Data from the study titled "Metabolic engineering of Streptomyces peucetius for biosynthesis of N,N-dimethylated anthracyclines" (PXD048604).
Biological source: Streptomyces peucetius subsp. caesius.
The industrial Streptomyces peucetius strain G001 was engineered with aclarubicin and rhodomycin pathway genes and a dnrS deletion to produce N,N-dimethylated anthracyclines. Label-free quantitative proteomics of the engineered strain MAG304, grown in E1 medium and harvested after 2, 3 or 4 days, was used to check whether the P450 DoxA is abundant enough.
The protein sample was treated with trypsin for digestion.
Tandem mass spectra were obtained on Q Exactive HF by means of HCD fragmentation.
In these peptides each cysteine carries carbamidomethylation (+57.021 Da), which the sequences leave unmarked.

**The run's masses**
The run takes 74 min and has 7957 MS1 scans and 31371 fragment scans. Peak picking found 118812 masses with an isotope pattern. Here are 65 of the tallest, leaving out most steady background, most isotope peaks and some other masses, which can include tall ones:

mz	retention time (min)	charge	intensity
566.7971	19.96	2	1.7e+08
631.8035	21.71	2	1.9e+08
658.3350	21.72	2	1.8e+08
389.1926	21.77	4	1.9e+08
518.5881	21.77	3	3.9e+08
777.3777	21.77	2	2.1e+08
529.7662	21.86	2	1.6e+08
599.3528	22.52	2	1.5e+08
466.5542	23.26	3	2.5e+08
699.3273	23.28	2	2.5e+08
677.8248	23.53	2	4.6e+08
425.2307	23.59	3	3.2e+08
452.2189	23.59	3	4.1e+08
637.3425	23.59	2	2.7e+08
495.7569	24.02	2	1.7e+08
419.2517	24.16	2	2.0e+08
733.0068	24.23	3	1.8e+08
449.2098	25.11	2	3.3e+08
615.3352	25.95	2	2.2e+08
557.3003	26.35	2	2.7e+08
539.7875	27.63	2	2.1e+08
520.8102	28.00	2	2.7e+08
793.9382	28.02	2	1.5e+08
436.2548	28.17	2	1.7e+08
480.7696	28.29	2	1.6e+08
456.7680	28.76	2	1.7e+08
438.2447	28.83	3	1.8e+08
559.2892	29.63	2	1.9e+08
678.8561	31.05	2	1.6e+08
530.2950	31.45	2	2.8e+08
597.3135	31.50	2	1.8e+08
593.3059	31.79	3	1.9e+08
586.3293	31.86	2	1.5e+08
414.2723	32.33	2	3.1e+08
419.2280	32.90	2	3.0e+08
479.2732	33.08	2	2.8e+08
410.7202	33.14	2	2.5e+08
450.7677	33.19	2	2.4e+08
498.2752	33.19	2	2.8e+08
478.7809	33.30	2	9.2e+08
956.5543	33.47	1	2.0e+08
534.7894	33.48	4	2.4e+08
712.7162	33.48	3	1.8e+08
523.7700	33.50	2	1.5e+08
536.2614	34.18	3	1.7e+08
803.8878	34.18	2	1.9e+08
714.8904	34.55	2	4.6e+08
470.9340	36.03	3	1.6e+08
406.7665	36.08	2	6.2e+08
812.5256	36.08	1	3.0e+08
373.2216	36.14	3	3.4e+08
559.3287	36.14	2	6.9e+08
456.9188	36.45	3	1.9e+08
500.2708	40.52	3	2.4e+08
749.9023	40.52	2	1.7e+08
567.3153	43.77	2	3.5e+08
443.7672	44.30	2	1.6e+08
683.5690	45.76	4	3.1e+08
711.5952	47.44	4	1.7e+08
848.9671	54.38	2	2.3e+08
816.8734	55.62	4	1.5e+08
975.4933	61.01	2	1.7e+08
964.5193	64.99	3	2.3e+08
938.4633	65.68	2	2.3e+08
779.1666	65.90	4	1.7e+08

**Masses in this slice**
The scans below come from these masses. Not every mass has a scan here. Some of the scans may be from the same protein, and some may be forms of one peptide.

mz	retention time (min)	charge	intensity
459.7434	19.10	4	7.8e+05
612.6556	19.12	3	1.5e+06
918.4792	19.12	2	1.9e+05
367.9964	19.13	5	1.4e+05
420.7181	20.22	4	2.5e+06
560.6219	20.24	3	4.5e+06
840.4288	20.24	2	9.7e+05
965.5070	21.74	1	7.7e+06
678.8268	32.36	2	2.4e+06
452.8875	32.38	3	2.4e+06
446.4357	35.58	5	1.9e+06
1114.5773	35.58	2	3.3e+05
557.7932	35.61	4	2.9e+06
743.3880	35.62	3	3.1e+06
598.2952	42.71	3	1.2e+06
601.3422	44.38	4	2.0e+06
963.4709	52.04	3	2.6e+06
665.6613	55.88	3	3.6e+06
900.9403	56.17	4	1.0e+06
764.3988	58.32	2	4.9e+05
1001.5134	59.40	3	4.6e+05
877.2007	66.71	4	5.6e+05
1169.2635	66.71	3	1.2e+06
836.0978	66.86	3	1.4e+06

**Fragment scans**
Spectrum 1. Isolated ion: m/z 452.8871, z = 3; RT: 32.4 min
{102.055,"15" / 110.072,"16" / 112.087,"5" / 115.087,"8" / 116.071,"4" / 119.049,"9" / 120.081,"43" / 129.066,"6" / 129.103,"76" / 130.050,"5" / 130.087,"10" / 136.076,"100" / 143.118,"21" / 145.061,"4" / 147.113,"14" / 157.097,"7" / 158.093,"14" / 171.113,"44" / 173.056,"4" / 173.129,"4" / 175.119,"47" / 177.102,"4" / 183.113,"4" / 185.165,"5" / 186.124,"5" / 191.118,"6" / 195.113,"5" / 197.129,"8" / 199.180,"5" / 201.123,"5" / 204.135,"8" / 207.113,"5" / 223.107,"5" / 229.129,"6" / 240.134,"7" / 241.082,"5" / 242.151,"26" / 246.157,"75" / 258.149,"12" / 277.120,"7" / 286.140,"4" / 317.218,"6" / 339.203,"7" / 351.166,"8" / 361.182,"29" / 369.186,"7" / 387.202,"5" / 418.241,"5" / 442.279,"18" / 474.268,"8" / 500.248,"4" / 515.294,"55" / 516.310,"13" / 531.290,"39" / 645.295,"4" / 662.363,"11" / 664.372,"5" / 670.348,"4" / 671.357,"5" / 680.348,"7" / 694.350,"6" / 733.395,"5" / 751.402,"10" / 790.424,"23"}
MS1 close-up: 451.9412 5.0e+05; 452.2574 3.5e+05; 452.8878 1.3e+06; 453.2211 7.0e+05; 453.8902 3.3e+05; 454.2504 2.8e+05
Annotated peaks: y(1) at 175.119 | y(2) at 246.157 | y(3) at 361.182 | y(4) at 474.268 | y(5) at 531.290 | y(6) at 694.350 | y(1)-NH3 at 158.093 | y(2)-NH3 at 229.129 | b(2)-H2O at 240.134 | b(3)-H2O at 387.202 | b(5)-H2O at 645.295 | a(1) at 102.055 | int GL-CO at 143.118 | int GL at 171.113 | int FE at 277.120 | int GLD at 286.140 | imm(R-NH3) at 112.087 | imm(F) at 120.081 | imm(Y) at 136.076
Top candidate: EKFEEYGLDAR, 0.99

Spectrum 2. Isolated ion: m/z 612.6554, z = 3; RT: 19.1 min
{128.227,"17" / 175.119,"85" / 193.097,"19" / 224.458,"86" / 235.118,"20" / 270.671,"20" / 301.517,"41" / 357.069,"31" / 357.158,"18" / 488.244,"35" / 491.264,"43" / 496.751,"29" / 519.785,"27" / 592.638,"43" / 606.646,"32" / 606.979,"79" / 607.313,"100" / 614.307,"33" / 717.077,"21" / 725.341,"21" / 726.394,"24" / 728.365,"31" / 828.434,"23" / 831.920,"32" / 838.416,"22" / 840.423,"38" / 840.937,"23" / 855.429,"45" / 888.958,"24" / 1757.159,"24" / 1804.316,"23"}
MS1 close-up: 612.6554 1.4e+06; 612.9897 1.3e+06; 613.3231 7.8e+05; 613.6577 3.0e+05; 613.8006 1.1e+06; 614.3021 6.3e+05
Annotated peaks: y(1) at 175.119 | y(4) at 488.244 | y(8)²⁺ at 491.264 | y(16)²⁺ at 840.423 | b(8) at 726.394 | b(9) at 855.429 | b(10)²⁺ at 496.751 | y(6)-NH3 at 728.365 | y(16)-NH3²⁺ at 831.920 | precursor-H2O³⁺ at 606.646 | precursor-NH3³⁺ at 606.979 | precursor-NH3³⁺ isotope at 607.313
Top candidate: RAAAVEAGEHVTRPSER, 0.90

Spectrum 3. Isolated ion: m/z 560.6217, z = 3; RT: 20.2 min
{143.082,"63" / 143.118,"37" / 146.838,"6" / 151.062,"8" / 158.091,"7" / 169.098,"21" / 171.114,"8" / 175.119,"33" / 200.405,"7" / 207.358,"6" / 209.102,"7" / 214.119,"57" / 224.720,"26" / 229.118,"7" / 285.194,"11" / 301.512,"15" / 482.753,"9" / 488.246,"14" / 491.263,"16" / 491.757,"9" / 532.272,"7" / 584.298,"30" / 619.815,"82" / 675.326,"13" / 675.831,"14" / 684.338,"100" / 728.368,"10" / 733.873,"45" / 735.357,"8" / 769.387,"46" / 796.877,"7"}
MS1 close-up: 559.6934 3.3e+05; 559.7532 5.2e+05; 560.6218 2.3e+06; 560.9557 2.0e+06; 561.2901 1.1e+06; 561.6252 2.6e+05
Against scan 2, this peptide measures about 156.10 Da lighter. Shared peaks include that scan's y(1), y(4) and y(8)²⁺.
Annotated peaks: y(1) at 175.119 | y(4) at 488.246 | y(8)²⁺ at 491.263 | y(10)²⁺ at 584.298 | y(11)²⁺ at 619.815 | y(12)²⁺ at 684.338 | y(13)²⁺ at 733.873 | y(14)²⁺ at 769.387 | b(2) at 143.082 | b(3) at 214.119 | y(1)-NH3 at 158.091 | y(6)-NH3 at 728.368 | y(8)-NH3²⁺ at 482.753 | y(12)-H2O²⁺ at 675.326 | y(12)-NH3²⁺ at 675.831 | int AV-CO at 143.118 | int AV at 171.114 | int VE at 229.118
Top candidate: AAAVEAGEHVTRPSER, 0.99

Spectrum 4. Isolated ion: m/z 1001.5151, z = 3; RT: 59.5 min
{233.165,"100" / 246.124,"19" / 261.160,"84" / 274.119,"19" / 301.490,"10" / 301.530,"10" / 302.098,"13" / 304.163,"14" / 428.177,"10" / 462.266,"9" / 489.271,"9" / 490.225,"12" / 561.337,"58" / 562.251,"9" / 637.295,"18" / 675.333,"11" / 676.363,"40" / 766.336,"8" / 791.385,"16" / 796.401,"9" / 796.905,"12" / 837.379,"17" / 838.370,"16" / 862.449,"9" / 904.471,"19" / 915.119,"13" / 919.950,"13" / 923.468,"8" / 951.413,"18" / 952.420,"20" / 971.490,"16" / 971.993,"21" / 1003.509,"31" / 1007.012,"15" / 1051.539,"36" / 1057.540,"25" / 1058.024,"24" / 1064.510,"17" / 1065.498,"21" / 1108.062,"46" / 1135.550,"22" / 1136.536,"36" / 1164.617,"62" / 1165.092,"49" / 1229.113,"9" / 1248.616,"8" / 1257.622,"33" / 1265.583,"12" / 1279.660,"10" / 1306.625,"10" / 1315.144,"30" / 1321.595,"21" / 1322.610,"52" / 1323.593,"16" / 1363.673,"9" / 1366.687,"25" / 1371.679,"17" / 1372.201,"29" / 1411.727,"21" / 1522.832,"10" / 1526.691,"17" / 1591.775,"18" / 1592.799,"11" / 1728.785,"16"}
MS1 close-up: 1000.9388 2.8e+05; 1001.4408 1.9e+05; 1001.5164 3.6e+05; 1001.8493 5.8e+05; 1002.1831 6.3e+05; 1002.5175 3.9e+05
Annotated peaks: y(4) at 462.266 | y(5) at 561.337 | y(6) at 676.363 | y(7) at 791.385 | y(8) at 904.471 | y(9) at 1051.539 | y(10) at 1164.617 | y(11) at 1279.660 | y(12) at 1366.687 | y(14) at 1591.775 | y(14)²⁺ at 796.401 | y(17)²⁺ at 971.490 | y(18)²⁺ at 1007.012 | y(19)²⁺ at 1057.540 | y(20)²⁺ at 1108.062 | y(22)²⁺ at 1229.113 | y(23)²⁺ at 1257.622 | y(24)²⁺ at 1315.144 | y(25)²⁺ at 1371.679 | b(2) at 261.160 | b(4) at 489.271 | b(6) at 675.333 | b(13) at 1411.727 | b(16)²⁺ at 862.449 | b(17)²⁺ at 919.950 | y(23)-H2O²⁺ at 1248.616 | y(24)-NH3²⁺ at 1306.625 | a(2) at 233.165 | int DGE at 302.098 | int PQSD at 428.177 | y(14)²⁺ isotope at 796.905 | y(17)²⁺ isotope at 971.993
Top candidate: FLLDGELTTAGRHPQSDIFLDDVTVSR, 0.99
Likely co-fragmented peptide: SWSDGFGEALNAEFGEER [z=2] - b(2) at 274.119 | y(2) at 304.163 | y(4) at 490.225 | y(5) at 637.295 | y(6) at 766.336 | y(8) at 951.413 | y(12) at 1321.595

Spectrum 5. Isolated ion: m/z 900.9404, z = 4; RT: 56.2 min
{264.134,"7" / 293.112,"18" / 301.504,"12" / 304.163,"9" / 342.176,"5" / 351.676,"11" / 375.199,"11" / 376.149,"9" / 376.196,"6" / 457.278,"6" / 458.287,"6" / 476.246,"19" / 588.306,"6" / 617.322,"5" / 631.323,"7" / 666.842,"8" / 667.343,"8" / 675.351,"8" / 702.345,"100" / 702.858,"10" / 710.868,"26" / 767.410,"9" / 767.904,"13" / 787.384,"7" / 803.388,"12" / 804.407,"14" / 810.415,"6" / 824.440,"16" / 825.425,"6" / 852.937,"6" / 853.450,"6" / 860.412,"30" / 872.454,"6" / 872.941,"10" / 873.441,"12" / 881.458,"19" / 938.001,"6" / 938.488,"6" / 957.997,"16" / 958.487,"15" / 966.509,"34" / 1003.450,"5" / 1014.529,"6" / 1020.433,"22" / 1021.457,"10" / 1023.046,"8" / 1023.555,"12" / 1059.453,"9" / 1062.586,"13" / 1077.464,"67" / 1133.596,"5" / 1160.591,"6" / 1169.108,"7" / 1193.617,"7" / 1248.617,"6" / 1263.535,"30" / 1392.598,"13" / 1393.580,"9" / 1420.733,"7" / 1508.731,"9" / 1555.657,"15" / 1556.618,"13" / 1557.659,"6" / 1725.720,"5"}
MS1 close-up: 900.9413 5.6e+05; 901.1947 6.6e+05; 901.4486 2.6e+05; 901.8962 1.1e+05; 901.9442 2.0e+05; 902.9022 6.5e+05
Annotated peaks: y(2) at 304.163 | y(3) at 375.199 | y(4) at 476.246 | y(6) at 702.345 | y(6)²⁺ at 351.676 | y(7) at 803.388 | y(8) at 860.412 | y(9) at 1020.433 | y(10) at 1077.464 | y(11) at 1263.535 | y(12) at 1392.598 | y(13) at 1555.657 | y(15) at 1725.720 | b(6) at 667.343 | b(7) at 804.407 | b(12)²⁺ at 675.351 | b(13) at 1420.733 | b(13)²⁺ at 710.868 | b(14)²⁺ at 767.410 | b(15)²⁺ at 824.440 | b(16)²⁺ at 881.458 | b(17)²⁺ at 938.001 | b(18)²⁺ at 966.509 | b(19)²⁺ at 1023.046 | b(21)²⁺ at 1169.108 | y(10)-H2O at 1059.453 | b(7)-NH3 at 787.384 | b(11)-NH3²⁺ at 631.323 | b(12)-NH3²⁺ at 666.842 | b(16)-H2O²⁺ at 872.454 | b(16)-NH3²⁺ at 872.941 | b(18)-NH3²⁺ at 957.997 | b(19)-NH3²⁺ at 1014.529 | b(21)-NH3²⁺ at 1160.591 | int YE at 293.112 | int INN at 342.176 | b(16)-NH3²⁺ isotope at 873.441 | b(19)²⁺ isotope at 1023.555
Top candidate: QVPGERHPYTLAAINNLGIYEWGCGTPETAER as its M+1 isotope, 0.99

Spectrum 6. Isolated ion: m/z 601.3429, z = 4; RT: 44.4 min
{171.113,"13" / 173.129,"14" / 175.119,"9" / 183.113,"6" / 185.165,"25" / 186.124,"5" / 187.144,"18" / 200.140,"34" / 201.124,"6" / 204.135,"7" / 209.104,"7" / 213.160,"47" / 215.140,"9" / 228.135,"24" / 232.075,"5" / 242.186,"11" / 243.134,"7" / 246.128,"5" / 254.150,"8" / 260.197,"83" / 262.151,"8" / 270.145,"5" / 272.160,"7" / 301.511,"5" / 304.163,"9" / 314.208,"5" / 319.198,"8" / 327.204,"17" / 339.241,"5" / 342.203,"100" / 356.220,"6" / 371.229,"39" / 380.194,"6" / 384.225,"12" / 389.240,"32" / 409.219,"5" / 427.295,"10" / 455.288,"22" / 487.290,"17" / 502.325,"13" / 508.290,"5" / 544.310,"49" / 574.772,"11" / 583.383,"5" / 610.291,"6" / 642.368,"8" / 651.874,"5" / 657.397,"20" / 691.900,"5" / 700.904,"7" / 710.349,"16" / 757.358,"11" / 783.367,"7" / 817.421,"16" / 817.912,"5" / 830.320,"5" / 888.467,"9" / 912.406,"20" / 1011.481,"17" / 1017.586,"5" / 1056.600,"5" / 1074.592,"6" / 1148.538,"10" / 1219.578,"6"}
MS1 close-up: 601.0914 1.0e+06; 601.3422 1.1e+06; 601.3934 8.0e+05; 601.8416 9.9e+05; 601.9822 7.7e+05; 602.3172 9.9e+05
Annotated peaks: y(3) at 319.198 | y(5) at 487.290 | y(6) at 544.310 | y(7) at 657.397 | y(8) at 817.421 | y(8)²⁺ at 409.219 | y(9) at 888.467 | b(2) at 228.135 | b(3) at 327.204 | b(4) at 384.225 | b(14)²⁺ at 700.904 | y(2)-NH3 at 201.124 | b(13)-H2O²⁺ at 642.368 | b(14)-H2O²⁺ at 691.900 | a(2) at 200.140 | int PAT at 270.145 | int TVI at 314.208
Top candidate: NLVGIAGKPHNVTVIACIGPATAK as its M+1 isotope, 0.90

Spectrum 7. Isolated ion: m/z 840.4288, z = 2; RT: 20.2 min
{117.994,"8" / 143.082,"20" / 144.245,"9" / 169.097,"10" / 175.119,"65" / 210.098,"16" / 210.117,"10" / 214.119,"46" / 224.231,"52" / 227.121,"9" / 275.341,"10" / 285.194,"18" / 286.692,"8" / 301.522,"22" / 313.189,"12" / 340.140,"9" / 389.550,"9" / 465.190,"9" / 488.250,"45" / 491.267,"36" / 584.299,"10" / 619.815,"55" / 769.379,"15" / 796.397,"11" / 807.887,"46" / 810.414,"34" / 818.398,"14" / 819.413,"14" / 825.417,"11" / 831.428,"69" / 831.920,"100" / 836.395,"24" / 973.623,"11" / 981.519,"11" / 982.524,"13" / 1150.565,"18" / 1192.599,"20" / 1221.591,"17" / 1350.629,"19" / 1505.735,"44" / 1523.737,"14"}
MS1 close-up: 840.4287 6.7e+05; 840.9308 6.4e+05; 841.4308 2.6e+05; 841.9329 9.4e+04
Same neutral mass as scan 3, at another charge and at about the same time. Recurring here: that scan's b(2), b(3), y(1), y(4), y(8)²⁺, y(10)²⁺, y(11)²⁺ and y(14)²⁺.
Annotated peaks: y(1) at 175.119 | y(4) at 488.250 | y(8) at 981.519 | y(8)²⁺ at 491.267 | y(10)²⁺ at 584.299 | y(11)²⁺ at 619.815 | y(14)²⁺ at 769.379 | b(2) at 143.082 | b(3) at 214.119 | b(4) at 313.189 | b(9) at 836.395 | b(12) at 1192.599 | b(15) at 1505.735 | y(10)-NH3 at 1150.565 | y(11)-NH3 at 1221.591 | y(12)-NH3 at 1350.629 | y(15)-NH3²⁺ at 796.397 | a(4) at 285.194 | precursor-H2O²⁺ at 831.428 | precursor-NH3²⁺ at 831.920 | y(8) isotope at 982.524
Top candidate: AAAVEAGEHVTRPSER, 0.99

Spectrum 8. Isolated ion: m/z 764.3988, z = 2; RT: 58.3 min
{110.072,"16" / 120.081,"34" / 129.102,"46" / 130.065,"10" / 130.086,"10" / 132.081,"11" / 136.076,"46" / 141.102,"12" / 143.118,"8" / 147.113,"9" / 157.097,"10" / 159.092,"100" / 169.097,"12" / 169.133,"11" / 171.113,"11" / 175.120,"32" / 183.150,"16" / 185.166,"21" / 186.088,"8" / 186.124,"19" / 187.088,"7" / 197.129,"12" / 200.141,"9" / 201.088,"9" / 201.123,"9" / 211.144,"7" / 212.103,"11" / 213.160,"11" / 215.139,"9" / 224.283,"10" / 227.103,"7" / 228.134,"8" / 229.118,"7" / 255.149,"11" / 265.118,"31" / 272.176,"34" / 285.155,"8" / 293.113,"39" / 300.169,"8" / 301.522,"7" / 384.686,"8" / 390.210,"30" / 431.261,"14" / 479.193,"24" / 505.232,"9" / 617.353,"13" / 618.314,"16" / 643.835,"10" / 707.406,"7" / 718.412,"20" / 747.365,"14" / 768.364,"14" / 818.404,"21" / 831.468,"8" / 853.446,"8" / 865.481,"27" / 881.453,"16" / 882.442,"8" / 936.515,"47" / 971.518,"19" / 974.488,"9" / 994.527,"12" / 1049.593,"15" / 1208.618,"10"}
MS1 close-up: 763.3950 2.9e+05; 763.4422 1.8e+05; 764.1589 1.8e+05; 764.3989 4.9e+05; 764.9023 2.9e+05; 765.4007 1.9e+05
Annotated peaks: y(1) at 147.113 | y(4) at 431.261 | y(7) at 718.412 | y(8) at 865.481 | y(9) at 936.515 | y(10) at 1049.593 | b(2) at 293.113 | b(3) at 479.193 | y(1)-H2O at 129.102 | y(1)-NH3 at 130.086 | a(2) at 265.118 | int VNA at 285.155 | imm(F) at 120.081 | imm(Y) at 136.076 | imm(W) at 159.092
Top candidate: YEWIAFTSVNAVK, 0.99

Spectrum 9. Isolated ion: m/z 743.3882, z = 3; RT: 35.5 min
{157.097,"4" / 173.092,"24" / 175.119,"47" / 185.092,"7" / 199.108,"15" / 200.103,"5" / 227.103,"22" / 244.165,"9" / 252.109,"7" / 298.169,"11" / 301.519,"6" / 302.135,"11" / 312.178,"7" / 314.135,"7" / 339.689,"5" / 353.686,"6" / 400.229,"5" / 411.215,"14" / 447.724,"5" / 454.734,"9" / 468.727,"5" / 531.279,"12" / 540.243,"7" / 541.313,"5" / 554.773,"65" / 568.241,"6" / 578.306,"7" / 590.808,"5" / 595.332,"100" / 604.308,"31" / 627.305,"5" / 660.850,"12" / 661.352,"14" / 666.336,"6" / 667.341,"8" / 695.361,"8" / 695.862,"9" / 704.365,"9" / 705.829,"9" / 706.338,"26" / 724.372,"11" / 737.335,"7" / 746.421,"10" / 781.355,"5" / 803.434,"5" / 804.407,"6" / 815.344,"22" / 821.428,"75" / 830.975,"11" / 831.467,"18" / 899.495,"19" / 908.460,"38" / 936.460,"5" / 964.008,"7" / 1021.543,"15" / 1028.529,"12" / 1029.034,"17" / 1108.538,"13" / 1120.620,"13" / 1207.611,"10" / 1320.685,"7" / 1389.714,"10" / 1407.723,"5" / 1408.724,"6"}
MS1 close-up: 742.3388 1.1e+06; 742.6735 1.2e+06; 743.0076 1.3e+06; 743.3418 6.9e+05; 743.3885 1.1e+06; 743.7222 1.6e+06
Annotated peaks: y(1) at 175.119 | y(2) at 312.178 | y(5) at 595.332 | y(5)²⁺ at 298.169 | y(6) at 724.372 | y(7) at 821.428 | y(7)²⁺ at 411.215 | y(8) at 908.460 | y(8)²⁺ at 454.734 | y(9) at 1021.543 | y(10) at 1120.620 | y(16)²⁺ at 899.495 | y(17)²⁺ at 964.008 | y(18)²⁺ at 1028.529 | b(2) at 173.092 | b(3) at 302.135 | b(5) at 568.241 | b(8)²⁺ at 447.724 | b(10) at 1108.538 | b(10)²⁺ at 554.773 | b(11) at 1207.611 | b(11)²⁺ at 604.308 | b(12) at 1320.685 | b(12)²⁺ at 660.850 | b(13) at 1407.723 | b(13)²⁺ at 704.365 | y(5)-NH3 at 578.306 | y(6)-H2O²⁺ at 353.686 | y(7)-NH3 at 804.407 | b(13)-H2O at 1389.714 | b(13)-H2O²⁺ at 695.361 | a(5) at 540.243 | int SP-CO at 157.097 | int SP at 185.092 | int PE-CO at 199.108 | int PE at 227.103 | int SPE at 314.135 | b(12)²⁺ isotope at 661.352 | b(13)-H2O²⁺ isotope at 695.862 | y(18)²⁺ isotope at 1029.034 | b(13) isotope at 1408.724
Top candidate: TAEEHGLRVDVLSPEPSVHR, 0.99

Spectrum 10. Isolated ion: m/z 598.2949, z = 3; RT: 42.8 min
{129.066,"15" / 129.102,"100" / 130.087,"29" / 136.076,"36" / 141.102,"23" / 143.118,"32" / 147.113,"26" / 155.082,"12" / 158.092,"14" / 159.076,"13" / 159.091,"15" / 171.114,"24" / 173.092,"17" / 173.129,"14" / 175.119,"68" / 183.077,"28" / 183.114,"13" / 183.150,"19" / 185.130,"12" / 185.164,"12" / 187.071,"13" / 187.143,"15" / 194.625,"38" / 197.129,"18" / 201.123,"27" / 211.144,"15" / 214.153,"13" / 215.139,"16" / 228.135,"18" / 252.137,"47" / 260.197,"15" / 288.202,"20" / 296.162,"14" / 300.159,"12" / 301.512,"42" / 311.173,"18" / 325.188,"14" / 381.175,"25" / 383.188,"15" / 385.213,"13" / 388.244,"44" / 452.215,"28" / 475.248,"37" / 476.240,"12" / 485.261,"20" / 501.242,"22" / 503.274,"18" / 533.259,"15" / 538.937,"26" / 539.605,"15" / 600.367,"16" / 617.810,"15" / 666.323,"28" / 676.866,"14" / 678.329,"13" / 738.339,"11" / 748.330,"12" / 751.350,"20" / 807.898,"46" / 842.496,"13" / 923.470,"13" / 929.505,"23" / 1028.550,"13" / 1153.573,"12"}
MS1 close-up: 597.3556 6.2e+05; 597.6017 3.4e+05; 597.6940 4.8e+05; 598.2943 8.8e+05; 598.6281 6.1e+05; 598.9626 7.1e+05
Annotated peaks: none made
Top candidate: no confident match

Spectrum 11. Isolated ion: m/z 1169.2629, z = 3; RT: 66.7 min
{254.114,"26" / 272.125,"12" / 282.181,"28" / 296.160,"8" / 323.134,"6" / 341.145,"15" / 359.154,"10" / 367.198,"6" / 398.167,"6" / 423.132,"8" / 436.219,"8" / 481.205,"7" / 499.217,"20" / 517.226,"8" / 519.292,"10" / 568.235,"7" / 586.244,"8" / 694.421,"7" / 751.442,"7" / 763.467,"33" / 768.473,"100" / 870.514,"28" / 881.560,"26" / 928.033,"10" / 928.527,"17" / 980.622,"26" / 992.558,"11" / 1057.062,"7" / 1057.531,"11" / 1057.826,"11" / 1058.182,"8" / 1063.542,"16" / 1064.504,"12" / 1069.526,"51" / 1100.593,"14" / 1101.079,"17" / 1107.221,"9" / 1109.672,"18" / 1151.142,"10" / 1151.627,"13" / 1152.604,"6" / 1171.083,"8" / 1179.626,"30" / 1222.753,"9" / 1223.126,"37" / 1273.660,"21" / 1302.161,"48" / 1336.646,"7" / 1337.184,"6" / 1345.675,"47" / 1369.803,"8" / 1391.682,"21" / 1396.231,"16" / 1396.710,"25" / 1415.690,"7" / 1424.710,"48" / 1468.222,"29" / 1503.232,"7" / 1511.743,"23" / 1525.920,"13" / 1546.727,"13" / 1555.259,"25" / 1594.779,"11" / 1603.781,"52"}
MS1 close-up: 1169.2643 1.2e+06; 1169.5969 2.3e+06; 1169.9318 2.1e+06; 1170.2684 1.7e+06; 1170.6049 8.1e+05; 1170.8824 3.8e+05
Annotated peaks: y(8) at 768.473 | y(9) at 881.560 | y(10) at 980.622 | y(11) at 1109.672 | y(12) at 1222.753 | y(13) at 1369.803 | y(14) at 1525.920 | y(14)²⁺ at 763.467 | y(16)²⁺ at 870.514 | y(17)²⁺ at 928.033 | y(18)²⁺ at 992.558 | y(19)²⁺ at 1057.062 | y(20)²⁺ at 1100.593 | y(22)²⁺ at 1179.626 | y(23)²⁺ at 1223.126 | y(24)²⁺ at 1273.660 | y(25)²⁺ at 1302.161 | y(26)²⁺ at 1345.675 | y(27)²⁺ at 1396.231 | y(28)²⁺ at 1424.710 | y(29)²⁺ at 1468.222 | y(30)²⁺ at 1511.743 | y(31)²⁺ at 1555.259 | y(32)²⁺ at 1603.781 | y(32)³⁺ at 1069.526 | y(33)³⁺ at 1107.221 | b(30)²⁺ at 1503.232 | y(8)-NH3 at 751.442 | y(22)-NH3²⁺ at 1171.083 | y(26)-NH3²⁺ at 1337.184 | y(28)-H2O²⁺ at 1415.690 | y(31)-NH3²⁺ at 1546.727 | y(32)-H2O²⁺ at 1594.779 | b(3)-H2O at 282.181 | int PSS-H2O at 254.114 | int PSS at 272.125 | int PSSS at 359.154 | int PSSSGT at 517.226 | y(17)²⁺ isotope at 928.527
Top candidate: VSLPSSSGTSGTSGTSEEDVDRFLEVLPGLVAGVR, 0.99

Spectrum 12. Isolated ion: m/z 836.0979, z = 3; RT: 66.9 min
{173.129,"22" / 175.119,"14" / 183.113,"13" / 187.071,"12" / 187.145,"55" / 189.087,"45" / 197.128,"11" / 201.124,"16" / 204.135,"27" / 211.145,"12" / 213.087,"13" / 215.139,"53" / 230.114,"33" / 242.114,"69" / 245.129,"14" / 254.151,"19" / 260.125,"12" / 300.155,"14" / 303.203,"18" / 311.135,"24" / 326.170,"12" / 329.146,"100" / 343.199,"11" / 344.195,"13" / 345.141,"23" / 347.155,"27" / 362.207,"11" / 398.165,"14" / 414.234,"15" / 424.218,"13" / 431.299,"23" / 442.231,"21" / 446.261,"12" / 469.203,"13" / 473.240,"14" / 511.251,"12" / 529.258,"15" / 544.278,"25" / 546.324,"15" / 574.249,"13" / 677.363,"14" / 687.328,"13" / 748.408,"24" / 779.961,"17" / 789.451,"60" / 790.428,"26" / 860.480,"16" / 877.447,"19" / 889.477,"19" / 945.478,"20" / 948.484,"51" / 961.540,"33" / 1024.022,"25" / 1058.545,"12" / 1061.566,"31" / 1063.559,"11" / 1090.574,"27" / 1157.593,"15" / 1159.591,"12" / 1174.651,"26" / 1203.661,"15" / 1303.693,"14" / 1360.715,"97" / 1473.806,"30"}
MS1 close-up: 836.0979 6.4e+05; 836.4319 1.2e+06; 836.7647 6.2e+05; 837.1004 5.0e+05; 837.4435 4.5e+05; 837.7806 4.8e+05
Annotated peaks: y(2) at 204.135 | y(3) at 303.203 | y(4) at 431.299 | y(5) at 546.324 | y(6) at 677.363 | y(7) at 748.408 | y(8) at 877.447 | y(9) at 948.484 | y(10) at 1061.566 | y(11) at 1174.651 | y(12) at 1303.693 | y(13) at 1360.715 | y(14) at 1473.806 | y(20)²⁺ at 1024.022 | y(23)²⁺ at 1159.591 | b(2) at 189.087 | b(3) at 260.125 | b(4) at 347.155 | b(3)-H2O at 242.114 | b(4)-H2O at 329.146 | b(5)-H2O at 442.231 | b(6)-H2O at 529.258 | int SI-CO at 173.129 | int SI-H2O at 183.113 | int AD at 187.071 | int SI at 201.124 | int TQ at 230.114 | int IGE at 300.155 | int TQI at 343.199 | int DTQ at 345.141
Top candidate: STASISAADTQIGELIAEAMDKVGK, 0.99

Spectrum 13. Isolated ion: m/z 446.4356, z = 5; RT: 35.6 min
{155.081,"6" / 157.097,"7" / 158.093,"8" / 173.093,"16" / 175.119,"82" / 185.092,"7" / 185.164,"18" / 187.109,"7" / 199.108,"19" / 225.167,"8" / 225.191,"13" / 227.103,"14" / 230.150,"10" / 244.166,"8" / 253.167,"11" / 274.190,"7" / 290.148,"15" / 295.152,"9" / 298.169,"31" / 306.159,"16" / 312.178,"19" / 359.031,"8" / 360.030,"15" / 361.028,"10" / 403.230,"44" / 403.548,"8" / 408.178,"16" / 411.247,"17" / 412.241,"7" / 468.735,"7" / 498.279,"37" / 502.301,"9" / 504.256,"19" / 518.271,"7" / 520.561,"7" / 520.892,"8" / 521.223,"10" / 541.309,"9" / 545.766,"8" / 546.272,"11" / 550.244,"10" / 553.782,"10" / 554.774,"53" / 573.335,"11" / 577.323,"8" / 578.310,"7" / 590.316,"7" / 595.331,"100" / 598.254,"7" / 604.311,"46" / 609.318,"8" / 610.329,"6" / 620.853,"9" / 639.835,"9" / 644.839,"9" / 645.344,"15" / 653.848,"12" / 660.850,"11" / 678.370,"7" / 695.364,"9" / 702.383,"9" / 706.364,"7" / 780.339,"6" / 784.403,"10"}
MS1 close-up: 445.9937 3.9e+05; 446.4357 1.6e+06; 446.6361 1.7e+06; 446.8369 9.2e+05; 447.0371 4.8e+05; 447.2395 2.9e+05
The same neutral mass as scan 9, at another charge and at about the same time. Shared peaks include that scan's b(2), b(10)²⁺, b(11)²⁺, b(12)²⁺, y(1), y(2), y(5) and y(5)²⁺.
Annotated peaks: y(1) at 175.119 | y(2) at 312.178 | y(3) at 411.247 | y(4) at 498.279 | y(5) at 595.331 | y(5)²⁺ at 298.169 | b(2) at 173.093 | b(10)²⁺ at 554.774 | b(11)²⁺ at 604.311 | b(12)²⁺ at 660.850 | y(1)-NH3 at 158.093 | y(2)-NH3 at 295.152 | y(5)-H2O at 577.323 | y(5)-NH3 at 578.310 | y(6)-H2O at 706.364 | y(11)-H2O²⁺ at 609.318 | b(2)-H2O at 155.081 | b(10)-H2O²⁺ at 545.766 | b(13)-H2O²⁺ at 695.364 | int SP-CO at 157.097 | int SP at 185.092 | int SV at 187.109 | int PE-CO at 199.108 | int PE at 227.103
Top candidate: TAEEHGLRVDVLSPEPSVHR, 0.90

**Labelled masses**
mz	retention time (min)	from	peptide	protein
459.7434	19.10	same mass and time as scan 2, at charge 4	RAAAVEAGEHVTRPSER	uroporphyrinogen-III C-methyltransferase (A0ABY6I9I9)
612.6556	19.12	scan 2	RAAAVEAGEHVTRPSER	uroporphyrinogen-III C-methyltransferase (A0ABY6I9I9)
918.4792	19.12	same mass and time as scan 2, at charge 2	RAAAVEAGEHVTRPSER	uroporphyrinogen-III C-methyltransferase (A0ABY6I9I9)
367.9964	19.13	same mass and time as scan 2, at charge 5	RAAAVEAGEHVTRPSER	uroporphyrinogen-III C-methyltransferase (A0ABY6I9I9)
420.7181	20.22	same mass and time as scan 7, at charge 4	AAAVEAGEHVTRPSER	uroporphyrinogen-III C-methyltransferase (A0ABY6I9I9)
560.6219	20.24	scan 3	AAAVEAGEHVTRPSER	uroporphyrinogen-III C-methyltransferase (A0ABY6I9I9)
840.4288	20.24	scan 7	AAAVEAGEHVTRPSER	uroporphyrinogen-III C-methyltransferase (A0ABY6I9I9)
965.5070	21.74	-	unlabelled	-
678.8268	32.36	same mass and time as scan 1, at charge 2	EKFEEYGLDAR	uroporphyrinogen-III C-methyltransferase (A0ABY6I9I9)
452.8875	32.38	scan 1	EKFEEYGLDAR	uroporphyrinogen-III C-methyltransferase (A0ABY6I9I9)
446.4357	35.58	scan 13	TAEEHGLRVDVLSPEPSVHR	uroporphyrinogen-III C-methyltransferase (A0ABY6I9I9)
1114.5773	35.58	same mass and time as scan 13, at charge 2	TAEEHGLRVDVLSPEPSVHR	uroporphyrinogen-III C-methyltransferase (A0ABY6I9I9)
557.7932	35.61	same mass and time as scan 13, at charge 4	TAEEHGLRVDVLSPEPSVHR	uroporphyrinogen-III C-methyltransferase (A0ABY6I9I9)
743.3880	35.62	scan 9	TAEEHGLRVDVLSPEPSVHR	uroporphyrinogen-III C-methyltransferase (A0ABY6I9I9)
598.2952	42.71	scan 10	unlabelled	-
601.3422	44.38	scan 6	NLVGIAGKPHNVTVIACIGPATAK as its M+1 isotope	uroporphyrinogen-III C-methyltransferase (A0ABY6I9I9)
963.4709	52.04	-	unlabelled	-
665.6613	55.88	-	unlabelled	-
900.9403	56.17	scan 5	QVPGERHPYTLAAINNLGIYEWGCGTPETAER as its M+1 isotope	-
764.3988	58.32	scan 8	YEWIAFTSVNAVK	uroporphyrinogen-III C-methyltransferase (A0ABY6I9I9)
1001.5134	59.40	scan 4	FLLDGELTTAGRHPQSDIFLDDVTVSR	-
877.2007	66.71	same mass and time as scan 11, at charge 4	VSLPSSSGTSGTSGTSEEDVDRFLEVLPGLVAGVR	-
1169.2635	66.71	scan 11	VSLPSSSGTSGTSGTSEEDVDRFLEVLPGLVAGVR	-
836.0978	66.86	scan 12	STASISAADTQIGELIAEAMDKVGK	-

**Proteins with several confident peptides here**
- Scans 1, 2, 3, 6, 7, 8, 9 and 13: 6 peptides of uroporphyrinogen-III C-methyltransferase (OGH68_20800, A0ABY6I9I9). These scans cover residues 328-340, 344-354, 472-515 and 528-544 of its 555 residues.